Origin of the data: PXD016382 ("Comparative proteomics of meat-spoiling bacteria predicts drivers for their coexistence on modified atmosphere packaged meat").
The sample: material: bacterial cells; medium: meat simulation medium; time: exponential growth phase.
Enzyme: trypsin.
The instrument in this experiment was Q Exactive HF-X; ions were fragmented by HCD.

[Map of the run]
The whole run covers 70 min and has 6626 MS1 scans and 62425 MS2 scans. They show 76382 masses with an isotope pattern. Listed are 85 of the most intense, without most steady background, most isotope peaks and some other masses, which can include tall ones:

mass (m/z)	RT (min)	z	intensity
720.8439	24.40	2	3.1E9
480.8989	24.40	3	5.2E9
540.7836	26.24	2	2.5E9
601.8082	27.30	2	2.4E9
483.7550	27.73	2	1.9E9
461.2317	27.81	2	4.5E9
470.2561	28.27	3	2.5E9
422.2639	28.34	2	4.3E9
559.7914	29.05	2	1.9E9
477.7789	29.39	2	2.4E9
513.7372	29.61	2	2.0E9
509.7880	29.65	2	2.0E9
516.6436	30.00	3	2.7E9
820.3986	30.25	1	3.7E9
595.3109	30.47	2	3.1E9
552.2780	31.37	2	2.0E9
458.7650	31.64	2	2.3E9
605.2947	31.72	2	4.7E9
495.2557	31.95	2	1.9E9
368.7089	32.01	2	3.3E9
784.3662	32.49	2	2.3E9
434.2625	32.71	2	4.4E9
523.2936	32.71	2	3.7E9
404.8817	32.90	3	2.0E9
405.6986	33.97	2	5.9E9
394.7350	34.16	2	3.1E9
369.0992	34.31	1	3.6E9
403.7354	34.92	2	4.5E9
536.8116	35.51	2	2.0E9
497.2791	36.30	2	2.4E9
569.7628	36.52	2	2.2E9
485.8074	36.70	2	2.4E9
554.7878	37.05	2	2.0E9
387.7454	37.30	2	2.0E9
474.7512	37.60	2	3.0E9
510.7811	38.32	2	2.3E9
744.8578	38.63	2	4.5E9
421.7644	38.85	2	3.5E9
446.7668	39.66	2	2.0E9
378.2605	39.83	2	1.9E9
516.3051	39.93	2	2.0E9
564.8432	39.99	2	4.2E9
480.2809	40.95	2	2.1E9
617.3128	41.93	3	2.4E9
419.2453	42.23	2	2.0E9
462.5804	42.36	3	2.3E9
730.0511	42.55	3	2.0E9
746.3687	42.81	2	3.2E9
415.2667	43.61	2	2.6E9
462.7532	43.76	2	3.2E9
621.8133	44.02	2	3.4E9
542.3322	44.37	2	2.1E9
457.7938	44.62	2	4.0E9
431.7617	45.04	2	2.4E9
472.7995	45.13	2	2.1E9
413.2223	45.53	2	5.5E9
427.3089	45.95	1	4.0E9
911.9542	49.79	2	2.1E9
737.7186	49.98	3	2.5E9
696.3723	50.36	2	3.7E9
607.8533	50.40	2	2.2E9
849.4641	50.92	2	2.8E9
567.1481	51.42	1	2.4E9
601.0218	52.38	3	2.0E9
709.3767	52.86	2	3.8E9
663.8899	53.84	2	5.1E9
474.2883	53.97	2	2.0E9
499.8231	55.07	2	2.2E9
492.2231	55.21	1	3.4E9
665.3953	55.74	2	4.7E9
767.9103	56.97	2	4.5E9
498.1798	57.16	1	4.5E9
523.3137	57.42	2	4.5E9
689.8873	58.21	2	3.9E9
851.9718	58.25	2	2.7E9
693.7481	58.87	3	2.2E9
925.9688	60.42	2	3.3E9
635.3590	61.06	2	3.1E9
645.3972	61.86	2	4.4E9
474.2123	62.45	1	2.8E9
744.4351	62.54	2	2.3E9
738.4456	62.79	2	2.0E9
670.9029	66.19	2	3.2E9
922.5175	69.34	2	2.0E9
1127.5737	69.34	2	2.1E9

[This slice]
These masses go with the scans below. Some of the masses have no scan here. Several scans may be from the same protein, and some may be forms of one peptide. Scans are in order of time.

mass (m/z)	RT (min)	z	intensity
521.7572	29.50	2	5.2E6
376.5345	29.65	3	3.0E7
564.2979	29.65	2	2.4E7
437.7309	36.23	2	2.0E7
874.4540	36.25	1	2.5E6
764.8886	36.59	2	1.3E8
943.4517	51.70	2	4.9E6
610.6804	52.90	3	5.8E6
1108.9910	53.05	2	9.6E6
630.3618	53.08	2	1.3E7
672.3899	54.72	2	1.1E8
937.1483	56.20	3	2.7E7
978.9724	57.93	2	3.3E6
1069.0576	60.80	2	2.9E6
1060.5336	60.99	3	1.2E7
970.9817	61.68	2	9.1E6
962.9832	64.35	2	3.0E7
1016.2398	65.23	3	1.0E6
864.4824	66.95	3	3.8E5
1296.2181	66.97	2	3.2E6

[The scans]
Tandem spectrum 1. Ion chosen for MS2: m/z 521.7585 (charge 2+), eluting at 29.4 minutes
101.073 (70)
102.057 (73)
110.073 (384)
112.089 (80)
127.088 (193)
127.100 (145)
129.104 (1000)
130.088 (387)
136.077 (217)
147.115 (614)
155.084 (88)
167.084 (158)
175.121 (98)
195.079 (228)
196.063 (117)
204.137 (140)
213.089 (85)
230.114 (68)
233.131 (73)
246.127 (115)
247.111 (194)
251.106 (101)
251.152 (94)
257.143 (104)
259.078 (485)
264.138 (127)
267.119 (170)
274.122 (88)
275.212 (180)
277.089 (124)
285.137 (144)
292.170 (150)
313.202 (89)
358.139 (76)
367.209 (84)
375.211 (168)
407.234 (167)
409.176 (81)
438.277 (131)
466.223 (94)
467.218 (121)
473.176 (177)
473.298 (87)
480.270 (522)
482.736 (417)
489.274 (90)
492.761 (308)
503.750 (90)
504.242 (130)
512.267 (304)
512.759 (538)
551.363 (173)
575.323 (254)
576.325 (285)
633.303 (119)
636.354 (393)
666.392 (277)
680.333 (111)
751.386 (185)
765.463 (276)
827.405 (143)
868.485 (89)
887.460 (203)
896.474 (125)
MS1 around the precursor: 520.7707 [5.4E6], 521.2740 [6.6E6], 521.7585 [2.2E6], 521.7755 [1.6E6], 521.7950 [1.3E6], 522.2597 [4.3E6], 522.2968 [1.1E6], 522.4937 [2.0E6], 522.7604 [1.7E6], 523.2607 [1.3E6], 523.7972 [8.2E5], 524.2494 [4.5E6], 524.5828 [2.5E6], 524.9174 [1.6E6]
Match: QYTQFGNGK (prob. 35%)
Source protein: Glycoside hydrolase family 73 protein (RAK27_02115, A0AAW9K0Z7), if the peptide is right
Peak labels:
ion	m/z
y_1	147.115
y_2	204.137
y_7	751.386
y_1-17	130.088
y_6-17	633.303
b_2-18	274.122
a_1	101.073
a_2	264.138
imm Y	136.077

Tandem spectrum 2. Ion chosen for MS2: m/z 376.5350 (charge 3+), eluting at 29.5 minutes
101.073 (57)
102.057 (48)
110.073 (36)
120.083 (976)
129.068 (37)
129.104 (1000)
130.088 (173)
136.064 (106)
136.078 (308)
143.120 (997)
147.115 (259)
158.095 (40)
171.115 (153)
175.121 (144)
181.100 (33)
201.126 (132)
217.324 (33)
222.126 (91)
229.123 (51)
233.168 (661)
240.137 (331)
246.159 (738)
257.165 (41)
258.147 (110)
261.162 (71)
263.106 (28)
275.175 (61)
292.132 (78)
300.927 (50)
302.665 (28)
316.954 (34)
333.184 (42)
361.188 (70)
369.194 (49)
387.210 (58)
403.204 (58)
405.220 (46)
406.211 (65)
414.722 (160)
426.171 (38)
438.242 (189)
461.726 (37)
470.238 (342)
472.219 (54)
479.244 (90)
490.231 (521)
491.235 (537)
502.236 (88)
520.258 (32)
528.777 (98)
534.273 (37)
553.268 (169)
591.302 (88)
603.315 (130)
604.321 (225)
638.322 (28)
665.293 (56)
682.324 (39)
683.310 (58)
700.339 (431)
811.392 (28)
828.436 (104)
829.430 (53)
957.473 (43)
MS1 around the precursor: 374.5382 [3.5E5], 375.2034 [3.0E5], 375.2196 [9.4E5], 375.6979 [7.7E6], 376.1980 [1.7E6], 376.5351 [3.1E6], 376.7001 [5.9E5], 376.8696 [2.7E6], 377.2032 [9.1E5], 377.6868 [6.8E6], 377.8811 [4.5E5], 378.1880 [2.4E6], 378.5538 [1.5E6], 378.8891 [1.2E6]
Match: AVEKFDYQK (prob. 99%)
Source protein: RNA polymerase sigma factor SigA (rpoD, A0AAW9JNF9)
Peak labels:
ion	m/z
y_1	147.115
y_2	275.175
y_3	438.242
y_4	553.268
y_5	700.339
y_6	828.436
y_6^2	414.722
y_7	957.473
y_7^2	479.244
y_8^2	528.777
b_2	171.115
y_1-18	129.104
y_1-17	130.088
y_2-18	257.165
y_2-17	258.147
y_5-18	682.324
y_5-17	683.310
y_6-17^2	406.211
y_7-18^2	470.238
a_2	143.120
internal-VE-28	201.126
internal-VE	229.123
internal-FD	263.106
internal-YQ	292.132
internal-EKF-18	387.210
internal-EKF	405.220
internal-FDY	426.171
imm Q	101.073
imm E	102.057
imm F	120.083
imm Y	136.078

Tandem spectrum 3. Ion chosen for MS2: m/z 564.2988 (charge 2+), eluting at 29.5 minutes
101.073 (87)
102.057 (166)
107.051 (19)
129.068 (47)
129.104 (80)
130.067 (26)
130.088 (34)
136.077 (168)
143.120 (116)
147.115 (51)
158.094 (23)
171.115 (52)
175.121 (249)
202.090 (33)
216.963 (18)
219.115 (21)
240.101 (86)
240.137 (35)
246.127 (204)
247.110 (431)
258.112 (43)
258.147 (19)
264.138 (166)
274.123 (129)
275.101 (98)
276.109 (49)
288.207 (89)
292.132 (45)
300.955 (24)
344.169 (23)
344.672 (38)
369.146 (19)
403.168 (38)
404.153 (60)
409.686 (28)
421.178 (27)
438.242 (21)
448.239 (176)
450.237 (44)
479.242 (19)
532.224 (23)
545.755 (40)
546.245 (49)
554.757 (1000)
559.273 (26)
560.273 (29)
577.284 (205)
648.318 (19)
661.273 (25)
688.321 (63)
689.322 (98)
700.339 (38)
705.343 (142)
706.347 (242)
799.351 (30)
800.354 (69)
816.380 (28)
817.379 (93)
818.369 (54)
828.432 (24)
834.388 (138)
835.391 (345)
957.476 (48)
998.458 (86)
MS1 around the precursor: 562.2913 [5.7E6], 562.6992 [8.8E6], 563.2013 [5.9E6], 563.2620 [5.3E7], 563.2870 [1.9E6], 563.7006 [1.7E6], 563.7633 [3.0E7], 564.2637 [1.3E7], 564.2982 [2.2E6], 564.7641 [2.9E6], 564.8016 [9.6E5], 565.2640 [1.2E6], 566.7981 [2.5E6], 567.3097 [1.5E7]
Same neutral mass as scan 2, in a different charge state and at about the same time. The peaks in common include that scan's b_2, y_1, y_3, y_5, y_6, y_7 and y_7^2.
Match: AVEKFDYQK (prob. 99%)
Source protein: RNA polymerase sigma factor SigA (rpoD, A0AAW9JNF9)
Peak labels:
ion	m/z
y_1	147.115
y_3	438.242
y_5	700.339
y_6	828.432
y_7	957.476
y_7^2	479.242
b_2	171.115
y_1-18	129.104
y_1-17	130.088
y_2-17	258.147
a_2	143.120
imm Q	101.073
imm E	102.057
imm Y	136.077
Another precursor seems to contribute: QYEQEC(cam)LR (2+), giving y_1 175.121, y_2 288.207, b_2 292.132, b_3 421.178, y_3 448.239, y_4 577.284, y_5 705.343, y_6 834.388

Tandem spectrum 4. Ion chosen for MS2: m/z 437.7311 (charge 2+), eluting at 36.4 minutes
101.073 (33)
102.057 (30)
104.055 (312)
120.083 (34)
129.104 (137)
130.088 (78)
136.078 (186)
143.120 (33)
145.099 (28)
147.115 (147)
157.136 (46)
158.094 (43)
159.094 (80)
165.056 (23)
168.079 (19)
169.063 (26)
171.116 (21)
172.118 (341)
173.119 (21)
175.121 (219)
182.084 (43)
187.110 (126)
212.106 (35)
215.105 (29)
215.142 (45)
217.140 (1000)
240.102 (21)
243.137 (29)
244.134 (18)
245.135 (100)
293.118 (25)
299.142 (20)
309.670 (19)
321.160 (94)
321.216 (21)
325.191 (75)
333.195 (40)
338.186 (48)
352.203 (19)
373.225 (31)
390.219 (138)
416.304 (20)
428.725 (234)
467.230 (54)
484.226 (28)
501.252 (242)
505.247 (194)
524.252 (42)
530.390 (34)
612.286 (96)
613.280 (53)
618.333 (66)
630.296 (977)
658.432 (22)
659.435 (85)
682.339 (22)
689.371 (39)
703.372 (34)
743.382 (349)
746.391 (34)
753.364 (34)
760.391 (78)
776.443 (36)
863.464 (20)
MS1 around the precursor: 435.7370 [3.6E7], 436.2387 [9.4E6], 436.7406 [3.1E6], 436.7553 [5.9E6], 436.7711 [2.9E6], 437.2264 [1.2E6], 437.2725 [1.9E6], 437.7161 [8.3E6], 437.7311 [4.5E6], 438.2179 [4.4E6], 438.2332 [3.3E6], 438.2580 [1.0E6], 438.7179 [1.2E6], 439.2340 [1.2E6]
Match: QGAIDGWK (prob. 99%)
Source protein: Glycoside hydrolase family 73 protein (RAK27_02115, A0AAW9K0Z7)
Peak labels:
ion	m/z
y_1	147.115
y_2	333.195
y_3	390.219
y_4	505.247
y_5	618.333
y_5^2	309.670
y_6	689.371
y_7	746.391
y_1-18	129.104
y_1-17	130.088
b_2-18	168.079
b_2-17	169.063
b_3-17	240.102
b_4-18	352.203
b_5-18	467.230
b_6-18	524.252
a_1	101.073
a_2	158.094
precursor-18^2	428.725
imm W	159.094

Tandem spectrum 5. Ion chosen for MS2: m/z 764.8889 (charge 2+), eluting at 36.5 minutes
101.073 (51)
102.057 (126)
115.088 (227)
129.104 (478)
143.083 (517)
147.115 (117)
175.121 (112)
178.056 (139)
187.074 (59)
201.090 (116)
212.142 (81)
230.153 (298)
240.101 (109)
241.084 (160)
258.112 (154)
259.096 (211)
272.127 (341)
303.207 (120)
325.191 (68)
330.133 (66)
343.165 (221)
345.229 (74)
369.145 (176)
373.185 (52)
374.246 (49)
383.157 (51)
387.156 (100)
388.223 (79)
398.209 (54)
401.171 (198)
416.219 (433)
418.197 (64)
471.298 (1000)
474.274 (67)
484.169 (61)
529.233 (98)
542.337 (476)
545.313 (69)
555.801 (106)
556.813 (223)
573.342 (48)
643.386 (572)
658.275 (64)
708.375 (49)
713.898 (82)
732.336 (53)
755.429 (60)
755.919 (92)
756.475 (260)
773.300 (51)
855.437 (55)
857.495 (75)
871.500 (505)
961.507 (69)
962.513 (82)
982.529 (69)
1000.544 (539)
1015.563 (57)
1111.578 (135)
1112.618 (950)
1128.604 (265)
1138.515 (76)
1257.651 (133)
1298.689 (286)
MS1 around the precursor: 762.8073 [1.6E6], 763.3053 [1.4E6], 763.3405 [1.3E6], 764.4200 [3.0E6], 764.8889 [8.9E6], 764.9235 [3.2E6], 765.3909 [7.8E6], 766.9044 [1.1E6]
Match: AAEEQEDLTAPAGVK (prob. 99%)
Source protein: RNA polymerase sigma factor SigA (rpoD, A0AAW9JNF9)
Peak labels:
ion	m/z
y_1	147.115
y_3	303.207
y_4	374.246
y_5	471.298
y_6	542.337
y_7	643.386
y_8	756.475
y_9	871.500
y_10	1000.544
y_11	1128.604
y_12	1257.651
b_2	143.083
b_3	272.127
b_4	401.171
b_5	529.233
b_6	658.275
b_7	773.300
y_1-18	129.104
y_10-18	982.529
y_11-17	1111.578
y_11-18^2	555.801
b_4-18	383.157
b_11-17	1138.515
a_2	115.088
internal-AE	201.090
internal-EQ-18	240.101
internal-EE-18	241.084
internal-EQ	258.112
internal-EE	259.096
internal-PAGV	325.191
internal-AEE	330.133
internal-EEQ-18	369.145
internal-EEQ	387.156
imm Q	101.073
imm E	102.057

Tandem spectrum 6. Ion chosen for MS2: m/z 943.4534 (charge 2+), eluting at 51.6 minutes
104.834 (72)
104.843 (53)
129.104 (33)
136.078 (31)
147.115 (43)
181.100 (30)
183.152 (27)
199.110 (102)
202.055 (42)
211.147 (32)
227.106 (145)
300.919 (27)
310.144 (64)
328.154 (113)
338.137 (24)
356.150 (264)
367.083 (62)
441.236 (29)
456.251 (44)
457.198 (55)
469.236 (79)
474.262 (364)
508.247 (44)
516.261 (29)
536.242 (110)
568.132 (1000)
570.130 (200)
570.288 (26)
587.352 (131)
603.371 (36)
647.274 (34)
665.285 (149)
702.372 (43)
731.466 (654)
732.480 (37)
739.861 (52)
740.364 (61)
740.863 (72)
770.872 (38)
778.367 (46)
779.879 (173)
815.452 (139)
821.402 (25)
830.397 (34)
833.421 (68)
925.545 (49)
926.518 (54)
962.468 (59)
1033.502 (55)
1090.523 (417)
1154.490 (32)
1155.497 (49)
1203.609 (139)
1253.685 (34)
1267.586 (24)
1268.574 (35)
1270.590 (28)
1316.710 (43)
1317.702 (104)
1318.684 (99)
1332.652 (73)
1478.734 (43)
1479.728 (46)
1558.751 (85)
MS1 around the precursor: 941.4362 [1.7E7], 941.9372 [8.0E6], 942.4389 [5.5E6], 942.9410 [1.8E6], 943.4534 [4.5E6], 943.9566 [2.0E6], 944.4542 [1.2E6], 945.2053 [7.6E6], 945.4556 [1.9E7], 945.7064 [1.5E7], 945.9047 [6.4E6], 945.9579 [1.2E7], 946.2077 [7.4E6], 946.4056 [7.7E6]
Match: EPTPEEIGAEMDLPTEK (prob. 99%)
Source protein: RNA polymerase sigma factor SigA (rpoD, A0AAW9JNF9)
Peak labels:
ion	m/z
y_1	147.115
y_4	474.262
y_5	587.352
y_6	702.372
y_7	833.421
y_8	962.468
y_9	1033.502
y_10	1090.523
y_11	1203.609
y_12	1332.652
y_14	1558.751
y_14^2	779.879
y_15^2	830.397
b_2	227.106
b_3	328.154
y_1-18	129.104
y_4-18	456.251
y_9-18^2	508.247
y_14-18^2	770.872
y_15-18^2	821.402
b_3-18	310.144
b_5-18	536.242
b_6-18	665.285
b_7-18	778.367
a_2	199.110
internal-PEE-18	338.137
internal-PEE	356.150
internal-TPEE	457.198
internal-PEEI	469.236

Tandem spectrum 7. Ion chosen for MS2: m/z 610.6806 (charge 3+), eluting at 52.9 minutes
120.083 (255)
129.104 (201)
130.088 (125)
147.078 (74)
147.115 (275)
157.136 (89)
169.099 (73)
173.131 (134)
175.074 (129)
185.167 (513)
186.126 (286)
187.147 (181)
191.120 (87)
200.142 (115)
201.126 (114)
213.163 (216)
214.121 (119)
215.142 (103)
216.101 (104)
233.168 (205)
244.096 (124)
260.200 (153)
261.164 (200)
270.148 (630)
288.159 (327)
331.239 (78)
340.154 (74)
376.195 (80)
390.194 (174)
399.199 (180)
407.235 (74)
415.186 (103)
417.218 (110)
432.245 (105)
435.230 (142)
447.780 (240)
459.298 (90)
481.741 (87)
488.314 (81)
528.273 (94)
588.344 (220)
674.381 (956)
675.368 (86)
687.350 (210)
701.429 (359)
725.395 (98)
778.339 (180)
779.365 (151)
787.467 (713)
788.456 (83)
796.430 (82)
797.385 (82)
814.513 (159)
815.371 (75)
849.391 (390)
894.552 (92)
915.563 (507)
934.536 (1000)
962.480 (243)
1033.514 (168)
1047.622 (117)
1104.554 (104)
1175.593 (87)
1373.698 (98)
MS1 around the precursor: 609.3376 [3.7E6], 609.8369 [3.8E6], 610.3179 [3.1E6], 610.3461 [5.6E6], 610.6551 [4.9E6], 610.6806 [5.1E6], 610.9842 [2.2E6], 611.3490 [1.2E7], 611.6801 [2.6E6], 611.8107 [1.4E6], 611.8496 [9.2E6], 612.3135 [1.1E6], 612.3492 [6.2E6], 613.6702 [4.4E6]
Match: EEVKNNTVTLLEQAIK via the M+1 peak (prob. 99%)
Source protein: RNA polymerase sigma factor SigA (rpoD, A0AAW9JNF9)
Peak labels:
ion	m/z
y_1	147.115
y_2	260.200
y_3	331.239
y_4	459.298
y_5	588.344
y_6	701.429
y_7	814.513
y_8	915.563
y_1-18	129.104
y_1-17	130.088
b_3-18	340.154
b_7-18	797.385
b_7-18^2	399.199

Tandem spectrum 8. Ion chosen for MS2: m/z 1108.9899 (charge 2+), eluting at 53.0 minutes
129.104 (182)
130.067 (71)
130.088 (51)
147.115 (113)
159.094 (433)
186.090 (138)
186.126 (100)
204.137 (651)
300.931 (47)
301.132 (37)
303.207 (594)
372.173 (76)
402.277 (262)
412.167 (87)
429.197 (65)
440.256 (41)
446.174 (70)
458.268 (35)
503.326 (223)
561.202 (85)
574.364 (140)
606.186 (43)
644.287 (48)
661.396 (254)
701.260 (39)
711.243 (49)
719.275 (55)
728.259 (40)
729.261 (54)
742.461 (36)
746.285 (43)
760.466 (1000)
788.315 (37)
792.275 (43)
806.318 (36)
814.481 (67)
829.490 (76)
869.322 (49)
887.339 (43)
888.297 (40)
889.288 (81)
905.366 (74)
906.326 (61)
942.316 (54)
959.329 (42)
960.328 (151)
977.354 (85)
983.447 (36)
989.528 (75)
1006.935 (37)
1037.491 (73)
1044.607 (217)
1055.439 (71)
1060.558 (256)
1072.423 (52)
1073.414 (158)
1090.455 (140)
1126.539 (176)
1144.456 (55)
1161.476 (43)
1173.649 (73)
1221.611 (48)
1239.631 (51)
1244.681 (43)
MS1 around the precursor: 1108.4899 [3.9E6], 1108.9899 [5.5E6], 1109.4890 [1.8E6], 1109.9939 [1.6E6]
Match: no reliable match

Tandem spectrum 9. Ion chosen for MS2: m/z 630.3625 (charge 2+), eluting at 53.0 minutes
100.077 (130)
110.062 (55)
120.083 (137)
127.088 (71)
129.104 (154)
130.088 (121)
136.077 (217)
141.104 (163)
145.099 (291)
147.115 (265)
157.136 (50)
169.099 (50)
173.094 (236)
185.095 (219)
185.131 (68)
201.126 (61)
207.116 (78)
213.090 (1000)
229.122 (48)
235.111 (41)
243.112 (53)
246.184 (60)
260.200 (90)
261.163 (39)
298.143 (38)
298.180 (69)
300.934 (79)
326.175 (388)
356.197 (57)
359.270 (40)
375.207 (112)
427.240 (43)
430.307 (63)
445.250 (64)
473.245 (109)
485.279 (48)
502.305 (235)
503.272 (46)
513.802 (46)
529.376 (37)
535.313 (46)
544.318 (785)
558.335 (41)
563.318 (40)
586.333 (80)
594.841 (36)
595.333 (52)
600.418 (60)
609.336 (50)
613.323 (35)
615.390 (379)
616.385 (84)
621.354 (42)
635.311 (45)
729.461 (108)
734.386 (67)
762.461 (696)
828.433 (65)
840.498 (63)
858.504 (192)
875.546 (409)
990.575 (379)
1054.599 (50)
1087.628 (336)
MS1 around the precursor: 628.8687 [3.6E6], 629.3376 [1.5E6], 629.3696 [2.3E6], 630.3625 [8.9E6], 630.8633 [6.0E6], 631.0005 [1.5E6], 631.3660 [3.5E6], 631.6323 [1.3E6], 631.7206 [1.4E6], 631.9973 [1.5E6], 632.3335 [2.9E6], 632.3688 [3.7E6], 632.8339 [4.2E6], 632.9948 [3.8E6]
Match: ATPDIFLNQIK (prob. 99%)
Source protein: Glycoside hydrolase family 73 protein (RAK27_02115, A0AAW9K0Z7)
Peak labels:
ion	m/z
y_1	147.115
y_2	260.200
y_4	502.305
y_5	615.390
y_6	762.461
y_7	875.546
y_8	990.575
y_9	1087.628
y_9^2	544.318
y_10^2	594.841
b_2	173.094
y_1-18	129.104
y_1-17	130.088
y_4-17	485.279
y_9-18^2	535.313
y_10-17^2	586.333
a_2	145.099
precursor-18^2	621.354
internal-PD-28	185.095
internal-DI-28	201.126
internal-PD	213.090
internal-DI	229.122
internal-NQ	243.112
internal-IF	261.163
internal-PDI	326.175
internal-LNQ	356.197
internal-FLN	375.207
internal-PDIF	473.245
imm F	120.083

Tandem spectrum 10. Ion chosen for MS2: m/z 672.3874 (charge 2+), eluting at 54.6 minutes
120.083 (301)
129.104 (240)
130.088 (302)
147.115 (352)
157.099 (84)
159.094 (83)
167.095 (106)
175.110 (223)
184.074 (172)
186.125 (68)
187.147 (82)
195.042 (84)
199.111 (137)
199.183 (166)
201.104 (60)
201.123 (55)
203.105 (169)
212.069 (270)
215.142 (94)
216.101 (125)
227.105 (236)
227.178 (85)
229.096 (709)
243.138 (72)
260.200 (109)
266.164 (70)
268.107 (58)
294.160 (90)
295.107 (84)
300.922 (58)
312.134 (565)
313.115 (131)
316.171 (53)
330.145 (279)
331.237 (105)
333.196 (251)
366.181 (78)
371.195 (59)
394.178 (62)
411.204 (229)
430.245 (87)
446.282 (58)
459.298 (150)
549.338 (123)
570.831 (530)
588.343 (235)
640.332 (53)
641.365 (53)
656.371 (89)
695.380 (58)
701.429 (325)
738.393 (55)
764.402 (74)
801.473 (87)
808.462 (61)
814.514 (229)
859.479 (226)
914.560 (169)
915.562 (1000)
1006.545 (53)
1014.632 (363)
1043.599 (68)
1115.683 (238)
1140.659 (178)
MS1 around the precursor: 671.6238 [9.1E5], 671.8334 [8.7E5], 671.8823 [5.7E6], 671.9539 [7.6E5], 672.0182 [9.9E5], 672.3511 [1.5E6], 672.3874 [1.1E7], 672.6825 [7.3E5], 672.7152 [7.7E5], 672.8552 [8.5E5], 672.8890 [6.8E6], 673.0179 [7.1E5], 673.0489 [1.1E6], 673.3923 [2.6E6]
Match: NNTVTLLEQAIK (prob. 99%)
Source protein: RNA polymerase sigma factor SigA (rpoD, A0AAW9JNF9)
Peak labels:
ion	m/z
y_1	147.115
y_2	260.200
y_3	331.237
y_4	459.298
y_5	588.343
y_6	701.429
y_7	814.514
y_8	915.562
y_9	1014.632
y_10	1115.683
b_2	229.096
b_3	330.145
y_1-18	129.104
y_1-17	130.088
y_10-18^2	549.338
b_2-17	212.069
b_3-18	312.134
b_3-17	313.115
b_4-18	411.204
internal-TL-28	187.147
internal-LL-28	199.183
internal-TL	215.142
internal-NT	216.101
internal-LL	227.178
internal-LE	243.138
internal-LEQ	371.195
Another precursor seems to contribute: TTPELNQLIWK (2+), giving b_2 203.105, y_2 333.196, y_3 446.282, y_6 801.473, y_7 914.560, y_8 1043.599, y_9 1140.659

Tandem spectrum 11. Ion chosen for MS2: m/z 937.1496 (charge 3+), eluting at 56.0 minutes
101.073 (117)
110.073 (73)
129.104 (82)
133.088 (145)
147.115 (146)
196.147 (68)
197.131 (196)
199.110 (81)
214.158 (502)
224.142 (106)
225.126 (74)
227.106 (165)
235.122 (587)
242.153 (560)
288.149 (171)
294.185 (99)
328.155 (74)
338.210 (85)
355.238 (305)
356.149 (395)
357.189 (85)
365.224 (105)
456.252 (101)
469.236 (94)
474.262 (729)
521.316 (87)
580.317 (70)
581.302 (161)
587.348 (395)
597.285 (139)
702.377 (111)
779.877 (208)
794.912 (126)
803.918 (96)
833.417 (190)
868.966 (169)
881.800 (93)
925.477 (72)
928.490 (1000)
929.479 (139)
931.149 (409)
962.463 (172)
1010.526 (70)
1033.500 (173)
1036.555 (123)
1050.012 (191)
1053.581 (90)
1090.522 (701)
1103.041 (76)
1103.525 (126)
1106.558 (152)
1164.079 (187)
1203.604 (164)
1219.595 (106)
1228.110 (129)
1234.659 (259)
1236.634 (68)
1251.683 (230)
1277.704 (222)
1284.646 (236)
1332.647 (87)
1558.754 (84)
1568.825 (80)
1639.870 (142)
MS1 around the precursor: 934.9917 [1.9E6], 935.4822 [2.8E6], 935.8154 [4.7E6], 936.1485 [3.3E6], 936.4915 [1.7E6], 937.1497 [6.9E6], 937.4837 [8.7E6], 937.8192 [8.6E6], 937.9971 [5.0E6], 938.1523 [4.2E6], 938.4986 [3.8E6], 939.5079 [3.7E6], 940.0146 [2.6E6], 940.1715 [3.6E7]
Relative to scan 6, the neutral mass is about 923.53 Da heavier. Recurring here: scan 6's y_7, y_8, y_9, y_10, y_11, y_12, y_14 and y_14^2. Shifted by that mass: scan 6's b_3 to 1251.683 (b_11 here).
Match: QLLQDLGREPTPEEIGAEMDLPTEK (prob. 99%)
Source protein: RNA polymerase sigma factor SigA (rpoD, A0AAW9JNF9)
Peak labels:
ion	m/z
y_1	147.115
y_4	474.262
y_5	587.348
y_6	702.377
y_7	833.417
y_8	962.463
y_9	1033.500
y_10	1090.522
y_11	1203.604
y_12	1332.647
y_14	1558.754
y_14^2	779.877
y_19^2	1050.012
y_20^2	1106.558
y_21^2	1164.079
y_22^2	1228.110
y_23^2	1284.646
b_2	242.153
b_3	355.238
b_9	1053.581
b_11	1251.683
b_14^2	803.918
y_1-18	129.104
y_4-18	456.252
y_22-17^2	1219.595
b_2-18	224.142
b_2-17	225.126
b_3-17	338.210
b_5-18	580.317
b_5-17	581.302
b_9-17	1036.555
b_11-17	1234.659
b_14-18^2	794.912
b_20-18^2	1103.041
b_20-17^2	1103.525
a_1	101.073
a_2	214.158
precursor-18^3	931.149
internal-PT	199.110
internal-EP	227.106
internal-EPT	328.155
internal-PEE	356.149
internal-PEEI	469.236
Another precursor seems to contribute: HPAGAYPFGDLAGVGVAFK (2+), giving b_2 235.122, y_2 294.185, y_3 365.224, y_5 521.316, b_6 597.285, y_13 1277.704, y_16 1568.825, y_17 1639.870

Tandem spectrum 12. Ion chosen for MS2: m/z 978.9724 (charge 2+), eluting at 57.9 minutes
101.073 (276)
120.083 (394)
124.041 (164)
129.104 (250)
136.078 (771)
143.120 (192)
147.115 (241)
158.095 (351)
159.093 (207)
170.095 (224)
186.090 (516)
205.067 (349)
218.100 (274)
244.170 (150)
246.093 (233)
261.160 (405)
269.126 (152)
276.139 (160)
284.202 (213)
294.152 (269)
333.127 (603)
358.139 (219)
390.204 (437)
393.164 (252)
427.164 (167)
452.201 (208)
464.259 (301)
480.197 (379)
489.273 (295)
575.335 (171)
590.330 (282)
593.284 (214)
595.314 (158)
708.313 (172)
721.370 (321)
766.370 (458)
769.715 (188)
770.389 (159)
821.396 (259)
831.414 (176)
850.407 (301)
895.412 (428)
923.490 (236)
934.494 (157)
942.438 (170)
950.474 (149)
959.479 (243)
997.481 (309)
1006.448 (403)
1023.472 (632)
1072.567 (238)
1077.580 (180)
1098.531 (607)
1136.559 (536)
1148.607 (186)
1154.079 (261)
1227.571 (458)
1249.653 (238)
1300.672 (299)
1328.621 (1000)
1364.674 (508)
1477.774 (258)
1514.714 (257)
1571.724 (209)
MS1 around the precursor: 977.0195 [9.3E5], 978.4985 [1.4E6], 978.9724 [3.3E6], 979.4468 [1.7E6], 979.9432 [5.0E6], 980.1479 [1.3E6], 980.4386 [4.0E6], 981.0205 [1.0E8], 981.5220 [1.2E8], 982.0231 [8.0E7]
Match: GM(ox)QFLDLIQEGNMGLM(ox)K (prob. 90%)
Source protein: RNA polymerase sigma factor SigA (rpoD, A0AAW9JNF9)
Peak labels:
ion	m/z
y_1	147.115
y_2	294.152
y_4	464.259
y_7	766.370
y_8	895.412
y_9	1023.472
y_10	1136.559
y_11	1249.653
y_12	1364.674
y_16^2	950.474
b_2	205.067
b_3	333.127
b_4	480.197
b_5	593.284
b_6	708.313
b_7	821.396
y_1-18	129.104
y_2-18	276.139
y_8-64	831.414
y_9-64	959.479
y_9-17	1006.448
y_10-64	1072.567
y_12-64	1300.672
b_3-64	269.126
a_4	452.201
internal-FLDL	489.273
imm Q	101.073
imm F	120.083

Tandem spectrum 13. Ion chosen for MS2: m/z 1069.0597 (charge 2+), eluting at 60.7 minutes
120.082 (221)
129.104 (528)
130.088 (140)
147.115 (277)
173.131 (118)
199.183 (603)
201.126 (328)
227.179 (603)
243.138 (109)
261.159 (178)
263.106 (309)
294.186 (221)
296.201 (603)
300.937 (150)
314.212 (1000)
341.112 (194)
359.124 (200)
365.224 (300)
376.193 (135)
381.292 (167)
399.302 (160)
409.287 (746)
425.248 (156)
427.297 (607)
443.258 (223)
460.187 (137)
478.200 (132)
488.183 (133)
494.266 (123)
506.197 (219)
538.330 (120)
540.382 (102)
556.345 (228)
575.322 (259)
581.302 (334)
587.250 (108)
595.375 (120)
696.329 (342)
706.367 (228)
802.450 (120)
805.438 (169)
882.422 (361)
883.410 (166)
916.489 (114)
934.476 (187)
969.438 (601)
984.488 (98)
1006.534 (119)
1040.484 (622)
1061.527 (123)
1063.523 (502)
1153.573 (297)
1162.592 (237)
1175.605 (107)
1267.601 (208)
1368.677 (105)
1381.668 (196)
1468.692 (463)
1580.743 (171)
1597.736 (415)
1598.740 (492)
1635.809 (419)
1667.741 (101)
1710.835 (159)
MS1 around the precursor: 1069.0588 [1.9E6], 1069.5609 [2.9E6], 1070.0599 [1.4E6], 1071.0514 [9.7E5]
Match: LISLIESNNLASWDSEAFK (prob. 99%)
Source protein: Glycoside hydrolase family 73 protein (RAK27_02115, A0AAW9K0Z7)
Peak labels:
ion	m/z
y_1	147.115
y_2	294.186
y_3	365.224
y_4	494.266
y_5	581.302
y_6	696.329
y_8	969.438
y_9	1040.484
y_10	1153.573
y_12	1381.668
y_13	1468.692
y_14	1597.736
y_15	1710.835
b_2	227.179
b_3	314.212
b_4	427.297
b_5	540.382
y_1-18	129.104
y_1-17	130.088
b_3-18	296.201
b_4-18	409.287
a_2	199.183
a_4	399.302
internal-IS-28	173.131
internal-IS	201.126
internal-IE	243.138
internal-SLIE	443.258
internal-ASWD	460.187
imm F	120.082
y_14 13C	1598.740

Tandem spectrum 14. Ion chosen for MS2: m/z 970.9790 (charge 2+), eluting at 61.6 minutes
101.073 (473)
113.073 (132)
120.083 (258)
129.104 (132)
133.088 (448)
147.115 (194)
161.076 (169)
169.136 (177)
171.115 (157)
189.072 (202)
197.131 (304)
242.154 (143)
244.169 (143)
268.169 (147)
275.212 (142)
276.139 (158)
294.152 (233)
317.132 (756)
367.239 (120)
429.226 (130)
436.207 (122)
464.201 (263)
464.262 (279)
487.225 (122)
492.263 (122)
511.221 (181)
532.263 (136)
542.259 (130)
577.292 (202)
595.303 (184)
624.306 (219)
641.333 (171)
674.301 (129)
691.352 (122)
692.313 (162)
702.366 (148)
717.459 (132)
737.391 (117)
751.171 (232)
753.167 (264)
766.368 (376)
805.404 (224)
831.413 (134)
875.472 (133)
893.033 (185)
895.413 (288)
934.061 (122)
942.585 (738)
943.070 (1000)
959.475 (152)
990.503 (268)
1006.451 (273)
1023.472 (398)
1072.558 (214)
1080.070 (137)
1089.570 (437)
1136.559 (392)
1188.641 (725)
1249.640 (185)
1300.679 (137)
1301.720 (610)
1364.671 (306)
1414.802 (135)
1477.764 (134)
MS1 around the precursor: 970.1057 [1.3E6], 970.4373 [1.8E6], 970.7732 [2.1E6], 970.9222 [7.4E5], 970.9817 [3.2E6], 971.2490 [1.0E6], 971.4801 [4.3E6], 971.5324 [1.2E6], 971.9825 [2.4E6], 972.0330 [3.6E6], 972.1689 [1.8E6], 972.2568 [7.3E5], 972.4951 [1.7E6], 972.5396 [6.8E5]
Against scan 12, the neutral mass is about 15.99 Da lighter. Recurring here: scan 12's y_2, y_4, y_7, y_8, y_9, y_10, y_11 and y_12. Moved by the same mass: scan 12's b_3 to 317.132, b_4 to 464.201, b_5 to 577.292, b_6 to 692.313, b_7 to 805.404.
Match: GMQFLDLIQEGNMGLM(ox)K (prob. 99%)
Source protein: RNA polymerase sigma factor SigA (rpoD, A0AAW9JNF9)
Peak labels:
ion	m/z
y_1	147.115
y_2	294.152
y_4	464.262
y_5	595.303
y_7	766.368
y_8	895.413
y_9	1023.472
y_10	1136.559
y_11	1249.640
y_12	1364.671
y_13	1477.764
b_2	189.072
b_3	317.132
b_4	464.201
b_5	577.292
b_6	692.313
b_7	805.404
y_1-18	129.104
y_2-18	276.139
y_7-64	702.366
y_8-64	831.413
y_9-64	959.475
y_9-17	1006.451
y_10-64	1072.558
y_12-64	1300.679
b_6-18	674.301
a_2	161.076
a_4	436.207
imm Q	101.073
imm F	120.083
Another precursor seems to contribute: VAENNLIVVDALNFDAPK (2+), giving b_2 171.115, y_2 244.169, b_6 641.333, y_6 691.352, y_8 875.472, y_9 990.503, y_10 1089.570, y_11 1188.641, y_12 1301.720

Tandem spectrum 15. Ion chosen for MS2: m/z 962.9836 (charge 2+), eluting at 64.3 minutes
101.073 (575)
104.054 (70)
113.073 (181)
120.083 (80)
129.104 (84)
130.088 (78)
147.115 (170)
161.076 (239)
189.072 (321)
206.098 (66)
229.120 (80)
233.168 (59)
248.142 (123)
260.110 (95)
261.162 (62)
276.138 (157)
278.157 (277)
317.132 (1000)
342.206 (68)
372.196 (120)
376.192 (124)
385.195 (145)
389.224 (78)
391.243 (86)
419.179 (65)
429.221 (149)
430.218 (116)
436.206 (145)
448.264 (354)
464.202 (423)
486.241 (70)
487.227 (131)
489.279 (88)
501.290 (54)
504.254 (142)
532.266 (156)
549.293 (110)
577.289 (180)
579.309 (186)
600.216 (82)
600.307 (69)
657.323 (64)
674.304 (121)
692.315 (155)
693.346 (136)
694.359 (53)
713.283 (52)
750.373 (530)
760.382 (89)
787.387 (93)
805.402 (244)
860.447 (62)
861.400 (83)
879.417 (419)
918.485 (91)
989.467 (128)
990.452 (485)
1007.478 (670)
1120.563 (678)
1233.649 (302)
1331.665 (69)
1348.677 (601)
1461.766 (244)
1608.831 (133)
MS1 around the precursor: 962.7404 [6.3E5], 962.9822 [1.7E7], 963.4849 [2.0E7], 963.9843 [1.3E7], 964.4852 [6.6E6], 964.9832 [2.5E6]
Relative to scan 14, the neutral mass is about 15.99 Da lighter. Recurring here: that scan's b_2, b_3, b_4, b_5, b_6, b_7 and y_1. Moved by the same mass: that scan's y_2 to 278.157, y_4 to 448.264, y_5 to 579.309, y_7 to 750.373, y_8 to 879.417.
Match: GMQFLDLIQEGNMGLMK (prob. 99%)
Source protein: RNA polymerase sigma factor SigA (rpoD, A0AAW9JNF9)
Peak labels:
ion	m/z
y_1	147.115
y_2	278.157
y_3	391.243
y_4	448.264
y_5	579.309
y_6	693.346
y_7	750.373
y_8	879.417
y_9	1007.478
y_10	1120.563
y_11	1233.649
y_12	1348.677
y_13	1461.766
y_14	1608.831
b_2	189.072
b_3	317.132
b_4	464.202
b_5	577.289
b_6	692.315
b_7	805.402
b_8	918.485
y_1-18	129.104
y_1-17	130.088
y_8-18	861.400
y_9-18	989.467
y_9-17	990.452
b_6-18	674.304
b_7-18	787.387
a_2	161.076
a_4	436.206
a_5	549.293
internal-LD	229.120
internal-FL-28	233.168
internal-QF-28	248.142
internal-MQ	260.110
internal-FL	261.162
internal-QF	276.138
internal-LDL	342.206
internal-FLD	376.192
internal-QFL	389.224
internal-FLDL	489.279
internal-QFLD	504.254
imm Q	101.073
imm M	104.054
imm F	120.083

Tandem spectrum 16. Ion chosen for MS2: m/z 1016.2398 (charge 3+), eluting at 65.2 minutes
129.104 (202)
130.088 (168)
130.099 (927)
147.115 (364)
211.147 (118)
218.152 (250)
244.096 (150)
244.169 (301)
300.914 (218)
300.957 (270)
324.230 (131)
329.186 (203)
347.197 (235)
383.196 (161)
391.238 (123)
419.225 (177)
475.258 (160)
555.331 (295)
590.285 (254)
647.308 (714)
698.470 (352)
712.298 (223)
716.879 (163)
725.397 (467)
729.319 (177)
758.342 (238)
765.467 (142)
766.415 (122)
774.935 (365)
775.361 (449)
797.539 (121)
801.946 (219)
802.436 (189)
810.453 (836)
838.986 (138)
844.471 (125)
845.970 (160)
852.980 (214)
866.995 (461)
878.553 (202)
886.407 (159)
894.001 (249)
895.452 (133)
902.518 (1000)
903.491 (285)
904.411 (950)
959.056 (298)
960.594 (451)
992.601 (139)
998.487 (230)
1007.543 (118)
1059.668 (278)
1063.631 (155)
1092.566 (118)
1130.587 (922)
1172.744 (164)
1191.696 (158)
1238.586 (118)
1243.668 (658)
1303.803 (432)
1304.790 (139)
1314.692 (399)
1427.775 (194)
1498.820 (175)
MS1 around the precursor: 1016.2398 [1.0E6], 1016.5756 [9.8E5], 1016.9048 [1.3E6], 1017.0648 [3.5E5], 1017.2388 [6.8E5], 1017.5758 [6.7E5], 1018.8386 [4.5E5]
Match: EIGRVPLLNAQEEVALALLIEQGDQEAK (prob. 90%)
Source protein: RNA polymerase sigma factor SigA (rpoD, A0AAW9JNF9)
Peak labels:
ion	m/z
y_1	147.115
y_2	218.152
y_3	347.197
y_4	475.258
y_5	590.285
y_6	647.308
y_7	775.361
y_8	904.411
y_10	1130.587
y_11	1243.668
y_12	1314.692
y_13	1427.775
y_14	1498.820
b_5	555.331
b_7	765.467
b_8	878.553
b_9	992.601
b_10	1063.631
b_11	1191.696
b_13^2	725.397
b_14^2	774.935
b_15^2	810.453
b_16^2	866.995
b_17^2	902.518
b_18^2	959.056
y_1-18	129.104
y_1-17	130.088
y_3-18	329.186
y_7-17	758.342
y_8-18	886.407
b_13-17^2	716.879
b_14-17^2	766.415
b_15-17^2	801.946
b_17-17^2	894.001
internal-PL	211.147
internal-DQ	244.096
internal-PLL	324.230
Another precursor seems to contribute: NGSNENIMLVYVPIVLTR (2+), giving y_7 797.539, y_8 960.594, y_9 1059.668, y_11 1303.803

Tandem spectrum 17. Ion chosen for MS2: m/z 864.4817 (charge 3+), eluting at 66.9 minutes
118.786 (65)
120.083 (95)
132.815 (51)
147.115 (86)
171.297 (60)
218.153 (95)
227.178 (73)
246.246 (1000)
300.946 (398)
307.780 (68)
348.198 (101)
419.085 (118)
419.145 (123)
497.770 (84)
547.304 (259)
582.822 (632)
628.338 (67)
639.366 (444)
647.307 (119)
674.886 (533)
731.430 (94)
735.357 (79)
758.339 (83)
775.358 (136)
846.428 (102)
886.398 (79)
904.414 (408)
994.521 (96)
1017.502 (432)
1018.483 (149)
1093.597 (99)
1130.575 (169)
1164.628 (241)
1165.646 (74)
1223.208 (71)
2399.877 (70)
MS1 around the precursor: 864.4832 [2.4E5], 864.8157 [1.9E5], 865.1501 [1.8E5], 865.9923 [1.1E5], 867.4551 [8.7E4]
Compared with scan 16, this peptide measures about 455.27 Da lighter. The peaks in common include scan 16's y_1, y_2, y_6, y_7, y_8 and y_10.
Match: VPLLNAQEEVALALLIEQGDQEAK (prob. 90%)
Source protein: RNA polymerase sigma factor SigA (rpoD, A0AAW9JNF9)
Peak labels:
ion	m/z
y_1	147.115
y_2	218.153
y_6	647.307
y_7	775.358
y_8	904.414
y_9	1017.502
y_10	1130.575
b_9	994.521
b_10	1093.597
b_11	1164.628
y_7-17	758.339
y_8-18	886.398

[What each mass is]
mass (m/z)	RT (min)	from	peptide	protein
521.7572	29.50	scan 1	QYTQFGNGK (only a guess)	Glycoside hydrolase family 73 protein (A0AAW9K0Z7), if the peptide is right
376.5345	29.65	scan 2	AVEKFDYQK	rpoD
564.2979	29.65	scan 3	AVEKFDYQK	rpoD
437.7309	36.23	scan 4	QGAIDGWK	Glycoside hydrolase family 73 protein (A0AAW9K0Z7)
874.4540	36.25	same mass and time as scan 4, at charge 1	QGAIDGWK	Glycoside hydrolase family 73 protein (A0AAW9K0Z7)
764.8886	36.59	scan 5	AAEEQEDLTAPAGVK	rpoD
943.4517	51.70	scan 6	EPTPEEIGAEMDLPTEK	rpoD
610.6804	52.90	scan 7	EEVKNNTVTLLEQAIK via the M+1 peak	rpoD
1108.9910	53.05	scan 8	unlabelled	-
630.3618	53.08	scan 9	ATPDIFLNQIK	Glycoside hydrolase family 73 protein (A0AAW9K0Z7)
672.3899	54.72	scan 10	NNTVTLLEQAIK	rpoD
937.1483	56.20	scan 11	QLLQDLGREPTPEEIGAEMDLPTEK	rpoD
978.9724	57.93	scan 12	GM(ox)QFLDLIQEGNMGLM(ox)K	rpoD
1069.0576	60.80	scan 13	LISLIESNNLASWDSEAFK	Glycoside hydrolase family 73 protein (A0AAW9K0Z7)
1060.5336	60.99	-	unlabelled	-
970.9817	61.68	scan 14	GMQFLDLIQEGNMGLM(ox)K	rpoD
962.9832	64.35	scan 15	GMQFLDLIQEGNMGLMK	rpoD
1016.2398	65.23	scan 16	EIGRVPLLNAQEEVALALLIEQGDQEAK	rpoD
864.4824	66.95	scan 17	VPLLNAQEEVALALLIEQGDQEAK	rpoD
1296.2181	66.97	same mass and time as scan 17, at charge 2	VPLLNAQEEVALALLIEQGDQEAK	rpoD

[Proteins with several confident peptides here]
- Scans 2, 3, 5, 6, 7, 10, 11, 12, 14, 15, 16 and 17: 9 peptides of RNA polymerase sigma factor SigA (rpoD, A0AAW9JNF9). These scans cover residues 5-20, 87-101, 112-139, 161-186 and 232-256 of its 375 residues.
- Scans 4, 9 and 13: 3 peptides of Glycoside hydrolase family 73 protein (RAK27_02115, A0AAW9K0Z7). These scans cover residues 57-75 and 191-209 of its 353 residues. Scan 1 may belong here too.